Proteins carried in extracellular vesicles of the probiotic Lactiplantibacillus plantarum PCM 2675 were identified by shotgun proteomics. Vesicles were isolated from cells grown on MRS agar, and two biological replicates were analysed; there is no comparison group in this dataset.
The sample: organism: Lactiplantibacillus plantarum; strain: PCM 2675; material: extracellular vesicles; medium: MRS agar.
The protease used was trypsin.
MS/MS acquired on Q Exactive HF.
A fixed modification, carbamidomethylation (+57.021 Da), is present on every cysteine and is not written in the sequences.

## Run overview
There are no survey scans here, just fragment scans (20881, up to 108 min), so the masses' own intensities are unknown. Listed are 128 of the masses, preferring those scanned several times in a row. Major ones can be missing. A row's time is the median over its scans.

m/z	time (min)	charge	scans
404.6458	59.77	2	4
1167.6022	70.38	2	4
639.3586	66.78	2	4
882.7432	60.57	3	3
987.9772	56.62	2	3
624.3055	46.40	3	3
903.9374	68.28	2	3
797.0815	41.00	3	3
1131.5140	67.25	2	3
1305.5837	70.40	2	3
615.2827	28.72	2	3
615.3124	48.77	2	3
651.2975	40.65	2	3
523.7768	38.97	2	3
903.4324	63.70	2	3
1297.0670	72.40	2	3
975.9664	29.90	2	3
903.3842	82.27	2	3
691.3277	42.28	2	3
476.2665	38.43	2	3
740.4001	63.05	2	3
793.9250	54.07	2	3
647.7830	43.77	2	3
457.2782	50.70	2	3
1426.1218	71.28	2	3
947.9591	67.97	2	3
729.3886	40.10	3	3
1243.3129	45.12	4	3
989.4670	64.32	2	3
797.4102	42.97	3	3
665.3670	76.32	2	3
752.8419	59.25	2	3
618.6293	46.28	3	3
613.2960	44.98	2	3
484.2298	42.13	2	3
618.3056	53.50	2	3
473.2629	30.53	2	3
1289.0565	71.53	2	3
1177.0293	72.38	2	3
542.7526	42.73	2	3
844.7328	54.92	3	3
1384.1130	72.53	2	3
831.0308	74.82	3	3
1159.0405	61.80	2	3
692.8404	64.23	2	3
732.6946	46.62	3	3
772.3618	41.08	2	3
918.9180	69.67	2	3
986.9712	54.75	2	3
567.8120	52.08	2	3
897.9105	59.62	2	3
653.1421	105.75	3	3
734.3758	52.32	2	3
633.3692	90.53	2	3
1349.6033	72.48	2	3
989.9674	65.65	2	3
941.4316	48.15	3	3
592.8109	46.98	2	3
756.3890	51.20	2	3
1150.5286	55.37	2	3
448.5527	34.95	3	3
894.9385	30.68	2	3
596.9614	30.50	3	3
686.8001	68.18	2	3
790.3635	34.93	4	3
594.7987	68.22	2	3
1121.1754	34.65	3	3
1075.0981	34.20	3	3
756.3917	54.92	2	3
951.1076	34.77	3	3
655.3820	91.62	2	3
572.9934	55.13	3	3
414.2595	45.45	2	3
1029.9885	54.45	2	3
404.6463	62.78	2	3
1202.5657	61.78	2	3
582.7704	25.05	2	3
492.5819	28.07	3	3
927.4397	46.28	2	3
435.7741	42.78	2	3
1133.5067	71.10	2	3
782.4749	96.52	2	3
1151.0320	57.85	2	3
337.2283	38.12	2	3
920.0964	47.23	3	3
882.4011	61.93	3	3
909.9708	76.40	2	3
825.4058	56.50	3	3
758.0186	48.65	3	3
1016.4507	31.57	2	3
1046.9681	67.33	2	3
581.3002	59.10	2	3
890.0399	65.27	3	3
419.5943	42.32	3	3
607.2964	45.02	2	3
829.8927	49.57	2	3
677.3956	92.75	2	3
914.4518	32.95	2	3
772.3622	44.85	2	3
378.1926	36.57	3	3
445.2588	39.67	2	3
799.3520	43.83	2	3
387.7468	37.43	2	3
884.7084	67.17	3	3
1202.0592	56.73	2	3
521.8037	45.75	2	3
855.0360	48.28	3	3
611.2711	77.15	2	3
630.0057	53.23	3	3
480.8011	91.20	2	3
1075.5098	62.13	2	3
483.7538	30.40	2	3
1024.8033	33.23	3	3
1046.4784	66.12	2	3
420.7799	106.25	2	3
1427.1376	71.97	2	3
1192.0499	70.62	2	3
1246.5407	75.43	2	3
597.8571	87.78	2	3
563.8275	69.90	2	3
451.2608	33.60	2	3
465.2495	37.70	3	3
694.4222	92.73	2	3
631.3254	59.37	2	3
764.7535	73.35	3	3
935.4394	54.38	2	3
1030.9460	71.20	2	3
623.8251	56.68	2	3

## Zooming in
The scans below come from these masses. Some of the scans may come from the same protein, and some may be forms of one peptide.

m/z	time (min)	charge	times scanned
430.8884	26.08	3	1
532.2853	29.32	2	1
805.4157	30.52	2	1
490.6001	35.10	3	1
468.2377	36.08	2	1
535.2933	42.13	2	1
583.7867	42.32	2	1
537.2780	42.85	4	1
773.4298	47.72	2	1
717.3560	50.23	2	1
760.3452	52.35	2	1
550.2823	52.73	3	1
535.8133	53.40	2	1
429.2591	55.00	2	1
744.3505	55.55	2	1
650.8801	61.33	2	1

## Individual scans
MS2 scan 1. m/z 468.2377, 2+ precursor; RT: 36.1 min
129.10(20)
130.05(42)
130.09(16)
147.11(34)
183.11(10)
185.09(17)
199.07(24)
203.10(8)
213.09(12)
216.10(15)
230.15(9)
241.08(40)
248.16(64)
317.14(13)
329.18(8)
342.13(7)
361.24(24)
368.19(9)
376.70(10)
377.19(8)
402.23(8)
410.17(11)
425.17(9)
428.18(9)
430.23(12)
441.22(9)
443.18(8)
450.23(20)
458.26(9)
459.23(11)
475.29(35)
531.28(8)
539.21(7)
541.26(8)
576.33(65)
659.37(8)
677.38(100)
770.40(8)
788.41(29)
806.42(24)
Shortlist:
1. [Acetyl]-SETTNITK (0.99)
Ions assigned:
147.11	y(1) +K
248.16	y(2) +T
361.24	y(3) +I
475.29	y(4) +N
576.33	y(5) +T
677.38	y(6) +T
806.42	y(7) +E
130.05	b(1) +[Acetyl]-S
129.10	y(1)-H2O
130.09	y(1)-NH3
230.15	y(2)-H2O
458.26	y(4)-NH3
659.37	y(6)-H2O
788.41	y(7)-H2O
241.08	b(2)-H2O
342.13	b(3)-H2O
443.18	b(4)-H2O
459.23	prec-H2O++
185.09	int(TT-H2O)
203.10	int(TT)
216.10	int(TN)
317.14	int(TTN)
329.18	int(TNI)
430.23	int(TTNI)

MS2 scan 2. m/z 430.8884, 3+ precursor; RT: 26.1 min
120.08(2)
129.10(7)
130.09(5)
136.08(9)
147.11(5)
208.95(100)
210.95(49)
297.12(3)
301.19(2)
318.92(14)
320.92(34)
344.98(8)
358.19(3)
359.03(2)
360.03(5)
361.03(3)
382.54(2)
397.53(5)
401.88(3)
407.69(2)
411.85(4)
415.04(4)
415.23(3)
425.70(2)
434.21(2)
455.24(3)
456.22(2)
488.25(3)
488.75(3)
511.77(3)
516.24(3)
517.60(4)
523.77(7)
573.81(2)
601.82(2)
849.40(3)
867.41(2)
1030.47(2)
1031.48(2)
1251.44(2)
Shortlist:
1. SGVHRADGSYIK picked at isotope +1 (0.85)
Ions assigned:
147.11	y(1) +K
455.24	y(8)++
523.77	y(9)++ +H
382.54	y(10)+++ +V
601.82	y(11)++ +G
867.41	b(9)
434.21	b(9)++
1030.47	b(10) +Y
129.10	y(1)-H2O
130.09	y(1)-NH3
849.40	b(9)-H2O
136.08	imm Y
1031.48	b(10) isotope

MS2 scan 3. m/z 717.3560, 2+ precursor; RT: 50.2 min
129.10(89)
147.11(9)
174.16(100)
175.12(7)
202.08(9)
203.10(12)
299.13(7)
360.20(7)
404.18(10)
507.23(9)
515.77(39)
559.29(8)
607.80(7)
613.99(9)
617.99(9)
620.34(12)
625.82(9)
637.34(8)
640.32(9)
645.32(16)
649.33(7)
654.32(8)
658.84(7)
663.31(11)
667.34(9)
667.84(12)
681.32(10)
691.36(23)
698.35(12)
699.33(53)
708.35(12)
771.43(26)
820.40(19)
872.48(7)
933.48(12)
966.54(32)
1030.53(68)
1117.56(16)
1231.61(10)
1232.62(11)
Shortlist:
1. TTNSPLEAIM[Oxidation]NAR (0.99)
Ions assigned:
175.12	y(1) +R
360.20	y(3) +NA
507.23	y(4) +M[Oxidation]
691.36	y(6) +AI
820.40	y(7) +E
933.48	y(8) +L
1030.53	y(9) +P
515.77	y(9)++
1117.56	y(10) +S
559.29	y(10)++
1231.61	y(11) +N
203.10	b(2) +TT
404.18	b(4) +NS
966.54	y(9)-CH4SO
607.80	y(11)-NH3++
299.13	b(3)-H2O
708.35	prec-H2O++
1232.62	y(11) isotope

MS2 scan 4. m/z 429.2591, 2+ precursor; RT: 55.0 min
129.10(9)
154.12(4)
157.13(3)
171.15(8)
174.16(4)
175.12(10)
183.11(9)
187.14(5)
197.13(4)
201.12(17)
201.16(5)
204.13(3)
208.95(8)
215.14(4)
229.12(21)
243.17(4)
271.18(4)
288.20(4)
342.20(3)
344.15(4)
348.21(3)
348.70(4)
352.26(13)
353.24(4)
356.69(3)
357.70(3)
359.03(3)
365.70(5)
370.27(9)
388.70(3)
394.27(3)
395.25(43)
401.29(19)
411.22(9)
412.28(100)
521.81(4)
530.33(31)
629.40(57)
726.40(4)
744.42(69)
Shortlist:
1. DIVELLR (0.45)
2. DLVEILR (0.45)
Ions assigned (best match):
175.12	y(1) +R
288.20	y(2) +L
401.29	y(3) +L
530.33	y(4) +E
629.40	y(5) +V
229.12	b(2) +DI
271.18	y(2)-NH3
201.12	a(2)
342.20	int(IVE)

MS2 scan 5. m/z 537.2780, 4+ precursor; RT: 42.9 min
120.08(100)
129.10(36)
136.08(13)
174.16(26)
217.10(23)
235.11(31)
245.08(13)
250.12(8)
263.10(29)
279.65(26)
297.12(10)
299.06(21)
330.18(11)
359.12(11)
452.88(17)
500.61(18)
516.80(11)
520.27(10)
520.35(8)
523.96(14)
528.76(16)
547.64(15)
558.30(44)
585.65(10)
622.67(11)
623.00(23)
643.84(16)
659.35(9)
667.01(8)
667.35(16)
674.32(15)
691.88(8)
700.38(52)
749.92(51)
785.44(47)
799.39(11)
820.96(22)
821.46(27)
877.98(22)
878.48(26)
Shortlist:
1. FDENAAVIIRDDKTPQGTR (0.99)
Ions assigned:
558.30	y(5)
279.65	y(5)++
659.35	y(6) +T
330.18	y(6)++
643.84	y(11)++
700.38	y(12)++ +I
749.92	y(13)++ +V
785.44	y(14)++ +A
523.96	y(14)+++
820.96	y(15)++ +A
547.64	y(15)+++
877.98	y(16)++ +N
585.65	y(16)+++
667.01	y(18)+++ +DE
263.10	b(2) +FD
691.88	y(12)-NH3++
235.11	a(2)
245.08	int(DE)
359.12	int(DEN)
120.08	imm F
667.35	y(18)+++ isotope
821.46	y(15)++ isotope
878.48	y(16)++ isotope

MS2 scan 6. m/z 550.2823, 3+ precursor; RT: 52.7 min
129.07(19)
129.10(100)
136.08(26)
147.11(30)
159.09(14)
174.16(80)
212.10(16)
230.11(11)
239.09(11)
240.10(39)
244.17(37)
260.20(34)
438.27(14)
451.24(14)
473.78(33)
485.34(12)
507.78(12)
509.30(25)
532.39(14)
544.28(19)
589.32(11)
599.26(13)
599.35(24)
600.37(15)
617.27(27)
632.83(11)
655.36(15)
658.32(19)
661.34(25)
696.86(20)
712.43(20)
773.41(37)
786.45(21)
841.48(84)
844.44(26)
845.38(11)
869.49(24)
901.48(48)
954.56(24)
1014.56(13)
Shortlist:
1. QQAGSYIDWDKLPK (0.99)
Ions assigned:
147.11	y(1) +K
244.17	y(2) +P
485.34	y(4) +KL
600.37	y(5) +D
786.45	y(6) +W
901.48	y(7) +D
451.24	y(7)++
1014.56	y(8) +I
507.78	y(8)++
589.32	y(9)++ +Y
632.83	y(10)++ +S
661.34	y(11)++ +G
696.86	y(12)++ +A
129.10	y(1)-H2O
240.10	b(2)-NH3
617.27	b(6)-H2O
845.38	b(8)-H2O
544.28	prec-H2O+++
136.08	imm Y
159.09	imm W

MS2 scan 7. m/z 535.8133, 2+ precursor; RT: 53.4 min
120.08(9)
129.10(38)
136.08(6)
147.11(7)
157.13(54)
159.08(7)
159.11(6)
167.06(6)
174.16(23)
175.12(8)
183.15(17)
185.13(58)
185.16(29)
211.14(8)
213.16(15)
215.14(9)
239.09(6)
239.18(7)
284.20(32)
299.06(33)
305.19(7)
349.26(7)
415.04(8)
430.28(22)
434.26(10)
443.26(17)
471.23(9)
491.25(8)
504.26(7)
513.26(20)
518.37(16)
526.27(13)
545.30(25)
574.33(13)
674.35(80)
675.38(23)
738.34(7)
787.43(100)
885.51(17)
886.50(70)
Shortlist:
1. ALVIEDAALR (0.99)
Ions assigned:
175.12	y(1) +R
430.28	y(4) +AAL
545.30	y(5) +D
674.35	y(6) +E
787.43	y(7) +I
886.50	y(8) +V
185.13	b(2) +AL
284.20	b(3) +V
157.13	a(2)
185.16	int(LV-CO)
213.16	int(LV)

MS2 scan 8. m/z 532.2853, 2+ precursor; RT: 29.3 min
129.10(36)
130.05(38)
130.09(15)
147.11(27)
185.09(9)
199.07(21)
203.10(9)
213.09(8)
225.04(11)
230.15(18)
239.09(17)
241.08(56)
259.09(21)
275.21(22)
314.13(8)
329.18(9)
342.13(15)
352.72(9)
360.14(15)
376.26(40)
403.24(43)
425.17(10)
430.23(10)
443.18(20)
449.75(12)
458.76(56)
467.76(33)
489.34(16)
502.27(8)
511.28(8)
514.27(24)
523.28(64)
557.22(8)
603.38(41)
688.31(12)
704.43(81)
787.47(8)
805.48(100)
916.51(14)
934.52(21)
Relative to scan 1, this peptide measures about 128.10 Da heavier. Recurring here: scan 1's b(1) and y(1). Moved by the same mass: scan 1's y(2) to 376.26 (y(3) here), y(3) to 489.34 (y(4) here), y(4) to 603.38 (y(5) here), y(5) to 704.43 (y(6) here), y(6) to 805.48 (y(7) here).
Shortlist:
1. [Acetyl]-SETTNITKK (0.99)
Ions assigned:
147.11	y(1) +K
275.21	y(2) +K
376.26	y(3) +T
489.34	y(4) +I
603.38	y(5) +N
704.43	y(6) +T
352.72	y(6)++
805.48	y(7) +T
403.24	y(7)++
934.52	y(8) +E
467.76	y(8)++
130.05	b(1) +[Acetyl]-S
259.09	b(2) +E
360.14	b(3) +T
688.31	b(6) +TNI
129.10	y(1)-H2O
130.09	y(1)-NH3
787.47	y(7)-H2O
916.51	y(8)-H2O
458.76	y(8)-H2O++
241.08	b(2)-H2O
342.13	b(3)-H2O
443.18	b(4)-H2O
557.22	b(5)-H2O
523.28	prec-H2O++
185.09	int(TT-H2O)
203.10	int(TT)
230.15	int(TK)
329.18	int(TNI)
430.23	int(TTNI)

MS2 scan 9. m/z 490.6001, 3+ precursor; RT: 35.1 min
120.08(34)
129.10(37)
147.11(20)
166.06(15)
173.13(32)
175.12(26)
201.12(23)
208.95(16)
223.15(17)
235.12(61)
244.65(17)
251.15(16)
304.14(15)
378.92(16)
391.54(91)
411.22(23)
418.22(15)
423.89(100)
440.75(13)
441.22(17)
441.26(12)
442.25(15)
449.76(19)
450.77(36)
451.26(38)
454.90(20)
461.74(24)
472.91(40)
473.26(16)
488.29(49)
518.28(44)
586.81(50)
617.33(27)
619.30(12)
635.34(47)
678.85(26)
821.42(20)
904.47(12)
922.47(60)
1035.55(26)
Shortlist:
1. LSPHITGFEANKR (0.99)
Ions assigned:
175.12	y(1) +R
488.29	y(4) +ANK
244.65	y(4)++
617.33	y(5) +E
821.42	y(7) +GF
411.22	y(7)++
922.47	y(8) +T
461.74	y(8)++
1035.55	y(9) +I
518.28	y(9)++
586.81	y(10)++ +H
391.54	y(10)+++
635.34	y(11)++ +P
423.89	y(11)+++
678.85	y(12)++ +S
201.12	b(2) +LS
904.47	y(8)-H2O
418.22	b(8)-H2O++
173.13	a(2)
223.15	int(HI-CO)
235.12	int(PH)
251.15	int(HI)
120.08	imm F

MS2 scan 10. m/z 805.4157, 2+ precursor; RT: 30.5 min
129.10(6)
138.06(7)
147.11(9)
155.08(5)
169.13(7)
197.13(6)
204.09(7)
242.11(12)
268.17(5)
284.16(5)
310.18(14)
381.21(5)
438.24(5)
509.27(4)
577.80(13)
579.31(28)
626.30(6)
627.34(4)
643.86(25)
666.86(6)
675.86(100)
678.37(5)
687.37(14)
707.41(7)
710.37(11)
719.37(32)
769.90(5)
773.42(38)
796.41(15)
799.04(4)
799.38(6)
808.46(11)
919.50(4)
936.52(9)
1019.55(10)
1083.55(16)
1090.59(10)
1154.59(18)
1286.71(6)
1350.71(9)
Shortlist: not identified

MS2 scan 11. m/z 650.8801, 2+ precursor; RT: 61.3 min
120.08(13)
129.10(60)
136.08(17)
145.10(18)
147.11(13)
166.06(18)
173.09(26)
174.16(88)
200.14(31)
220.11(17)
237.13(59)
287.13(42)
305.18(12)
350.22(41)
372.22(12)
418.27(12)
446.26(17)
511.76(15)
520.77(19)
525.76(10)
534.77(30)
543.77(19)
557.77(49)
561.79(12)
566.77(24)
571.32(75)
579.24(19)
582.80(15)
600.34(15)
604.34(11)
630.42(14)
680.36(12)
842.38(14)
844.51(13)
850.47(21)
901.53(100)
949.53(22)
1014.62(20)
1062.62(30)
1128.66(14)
Shortlist:
1. TANIGDVIVATVK (0.99)
Ions assigned:
147.11	y(1) +K
418.27	y(4) +ATV
630.42	y(6) +IV
844.51	y(8) +DV
901.53	y(9) +G
1014.62	y(10) +I
1128.66	y(11) +N
173.09	b(2) +TA
287.13	b(3) +N
129.10	y(1)-H2O
145.10	a(2)

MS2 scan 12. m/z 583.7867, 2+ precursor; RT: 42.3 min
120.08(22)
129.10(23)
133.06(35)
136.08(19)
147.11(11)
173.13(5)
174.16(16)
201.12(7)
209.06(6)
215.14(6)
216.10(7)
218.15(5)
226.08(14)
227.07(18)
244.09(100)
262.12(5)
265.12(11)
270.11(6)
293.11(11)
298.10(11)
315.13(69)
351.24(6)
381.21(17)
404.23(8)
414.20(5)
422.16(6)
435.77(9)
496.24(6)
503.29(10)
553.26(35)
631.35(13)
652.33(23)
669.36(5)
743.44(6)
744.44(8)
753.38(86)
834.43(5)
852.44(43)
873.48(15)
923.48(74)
Shortlist:
1. DQAVTVGDYAK (0.99)
Ions assigned:
147.11	y(1) +K
218.15	y(2) +A
381.21	y(3) +Y
496.24	y(4) +D
553.26	y(5) +G
652.33	y(6) +V
753.38	y(7) +T
852.44	y(8) +V
923.48	y(9) +A
244.09	b(2) +DQ
315.13	b(3) +A
414.20	b(4) +V
129.10	y(1)-H2O
201.12	y(2)-NH3
834.43	y(8)-H2O
226.08	b(2)-H2O
227.07	b(2)-NH3
298.10	b(3)-NH3
216.10	a(2)
136.08	imm Y

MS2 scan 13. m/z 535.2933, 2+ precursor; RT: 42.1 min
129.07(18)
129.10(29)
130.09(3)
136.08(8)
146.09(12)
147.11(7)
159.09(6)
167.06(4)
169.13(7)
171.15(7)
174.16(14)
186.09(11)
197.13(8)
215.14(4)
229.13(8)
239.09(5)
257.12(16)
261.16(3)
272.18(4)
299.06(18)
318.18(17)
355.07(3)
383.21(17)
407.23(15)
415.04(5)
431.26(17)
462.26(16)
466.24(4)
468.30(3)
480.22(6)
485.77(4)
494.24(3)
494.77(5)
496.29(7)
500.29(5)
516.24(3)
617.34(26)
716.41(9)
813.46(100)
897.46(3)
Shortlist:
1. AGQPVWIGNK (0.99)
Ions assigned:
147.11	y(1) +K
261.16	y(2) +N
318.18	y(3) +G
431.26	y(4) +I
617.34	y(5) +W
716.41	y(6) +V
813.46	y(7) +P
407.23	y(7)++
129.07	b(2) +AG
257.12	b(3) +Q
129.10	y(1)-H2O
130.09	y(1)-NH3
229.13	a(3)
169.13	int(PV-CO)
186.09	int(GQ)
197.13	int(PV)
383.21	int(PVW)
496.29	int(PVWI)
159.09	imm W

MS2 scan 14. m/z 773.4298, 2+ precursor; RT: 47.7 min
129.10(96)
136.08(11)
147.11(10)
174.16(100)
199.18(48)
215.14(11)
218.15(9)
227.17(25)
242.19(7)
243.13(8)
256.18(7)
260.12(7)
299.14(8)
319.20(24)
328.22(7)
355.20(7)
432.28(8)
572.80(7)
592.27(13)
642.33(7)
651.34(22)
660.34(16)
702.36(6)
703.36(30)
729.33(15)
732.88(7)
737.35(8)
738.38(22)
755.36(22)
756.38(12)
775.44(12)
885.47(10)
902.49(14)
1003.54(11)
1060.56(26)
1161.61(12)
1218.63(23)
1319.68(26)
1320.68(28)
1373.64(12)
Shortlist:
1. IITGTGTQGGDLITAK (0.99)
Ions assigned:
147.11	y(1) +K
218.15	y(2) +A
319.20	y(3) +T
432.28	y(4) +I
902.49	y(9)
1003.54	y(10) +T
1060.56	y(11) +G
1161.61	y(12) +T
1218.63	y(13) +G
1319.68	y(14) +T
660.34	y(14)++
227.17	b(2) +II
328.22	b(3) +T
129.10	y(1)-H2O
885.47	y(9)-NH3
651.34	y(14)-H2O++
199.18	a(2)
260.12	int(TGT)
1320.68	y(14) isotope

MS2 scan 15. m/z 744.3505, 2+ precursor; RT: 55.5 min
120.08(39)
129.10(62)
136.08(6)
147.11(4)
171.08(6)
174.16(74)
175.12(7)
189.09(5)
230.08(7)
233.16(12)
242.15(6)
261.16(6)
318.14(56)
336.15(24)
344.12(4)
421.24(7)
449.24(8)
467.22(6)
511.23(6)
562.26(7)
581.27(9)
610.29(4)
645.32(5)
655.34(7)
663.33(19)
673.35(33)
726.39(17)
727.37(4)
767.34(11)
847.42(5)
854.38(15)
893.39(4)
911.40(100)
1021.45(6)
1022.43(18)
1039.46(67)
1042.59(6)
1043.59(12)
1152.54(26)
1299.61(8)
Shortlist:
1. STFLQGSWNYER (0.99)
Ions assigned:
175.12	y(1) +R
467.22	y(3) +YE
581.27	y(4) +N
767.34	y(5) +W
854.38	y(6) +S
911.40	y(7) +G
1039.46	y(8) +Q
1152.54	y(9) +L
1299.61	y(10) +F
189.09	b(2) +ST
336.15	b(3) +F
449.24	b(4) +L
893.39	y(7)-H2O
1021.45	y(8)-H2O
1022.43	y(8)-NH3
511.23	y(8)-H2O++
171.08	b(2)-H2O
318.14	b(3)-H2O
421.24	a(4)
233.16	int(FL-CO)
242.15	int(LQ)
261.16	int(FL)
120.08	imm F
136.08	imm Y

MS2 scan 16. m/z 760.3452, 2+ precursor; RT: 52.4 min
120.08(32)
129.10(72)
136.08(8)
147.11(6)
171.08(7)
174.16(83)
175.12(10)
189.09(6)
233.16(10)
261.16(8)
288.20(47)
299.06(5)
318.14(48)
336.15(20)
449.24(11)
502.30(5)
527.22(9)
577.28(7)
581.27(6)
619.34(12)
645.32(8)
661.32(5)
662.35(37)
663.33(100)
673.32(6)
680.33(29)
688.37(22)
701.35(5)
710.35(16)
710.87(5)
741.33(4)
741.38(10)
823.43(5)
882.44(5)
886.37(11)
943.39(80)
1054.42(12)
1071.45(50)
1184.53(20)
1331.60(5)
Relative to scan 15, this peptide measures about 31.99 Da heavier. The peaks in common include that scan's b(2), b(3), b(4), y(1) and y(4). Moved by the same mass: scan 15's y(6) to 886.37, y(7) to 943.39, y(8) to 1071.45, y(9) to 1184.53, y(10) to 1331.60.
Shortlist:
1. STFLQGSW[Dioxidation]NYER (0.85)
Ions assigned:
175.12	y(1) +R
581.27	y(4) +NYE
886.37	y(6) +SW[Dioxidation]
943.39	y(7) +G
1071.45	y(8) +Q
1184.53	y(9) +L
1331.60	y(10) +F
189.09	b(2) +ST
336.15	b(3) +F
449.24	b(4) +L
1054.42	y(8)-NH3
527.22	y(8)-H2O++
171.08	b(2)-H2O
318.14	b(3)-H2O
120.08	imm F
136.08	imm Y

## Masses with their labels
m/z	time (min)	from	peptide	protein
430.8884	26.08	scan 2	SGVHRADGSYIK picked at isotope +1	rplN
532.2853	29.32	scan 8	[Acetyl]-SETTNITKK	Fructose permease IID component (A0A151G8Y6)
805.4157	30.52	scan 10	no label	-
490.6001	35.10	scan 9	LSPHITGFEANKR	Extracellular protein (A0AAW3REN9)
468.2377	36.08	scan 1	[Acetyl]-SETTNITK	Fructose permease IID component (A0A151G8Y6)
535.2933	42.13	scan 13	AGQPVWIGNK	Extracellular protein (A0AAW3REN9)
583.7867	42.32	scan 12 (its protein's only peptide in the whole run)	DQAVTVGDYAK	pepN (rests on one peptide)
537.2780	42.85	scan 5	FDENAAVIIRDDKTPQGTR	rplN
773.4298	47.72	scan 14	IITGTGTQGGDLITAK	Extracellular protein (A0AAW3REN9)
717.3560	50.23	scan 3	TTNSPLEAIM[Oxidation]NAR	Nitroreductase family protein (A0A165EMP6)
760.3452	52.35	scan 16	STFLQGSW[Dioxidation]NYER	Fructose permease IID component (A0A151G8Y6)
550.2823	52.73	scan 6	QQAGSYIDWDKLPK	Fructose permease IID component (A0A151G8Y6)
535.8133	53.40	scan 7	ALVIEDAALR	Nitroreductase family protein (A0A165EMP6)
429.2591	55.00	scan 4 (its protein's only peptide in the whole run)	DIVELLR (I or L uncertain)	IS6 family transposase (A0A843R0H9) (rests on one peptide)
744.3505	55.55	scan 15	STFLQGSWNYER	Fructose permease IID component (A0A151G8Y6)
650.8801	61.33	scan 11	TANIGDVIVATVK	rplN

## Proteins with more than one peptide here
- Scans 1, 6, 8, 15 and 16: 4 peptides of Fructose permease IID component (LPJSA22_00590, A0A151G8Y6, Lactiplantibacillus plantarum). These scans cover residues 2-10, 25-36 and 221-234 of its 310 residues.
- Scans 2, 5 and 11: 3 peptides of Large ribosomal subunit protein uL14 (rplN, Q88XX6, Lactiplantibacillus plantarum). These scans cover residues 32-44 and 67-97 of its 122 residues.
- Scans 3 and 7: 2 peptides of Nitroreductase family protein (JH395_04385, A0A165EMP6, Lactiplantibacillus plantarum). These scans cover residues 2-14 and 52-61 of its 186 residues.
- Scans 9, 13 and 14: 3 peptides of Extracellular protein (NAB2_2798, A0AAW3REN9, Lactiplantibacillus plantarum). These scans cover residues 137-146 and 177-205 of its 512 residues.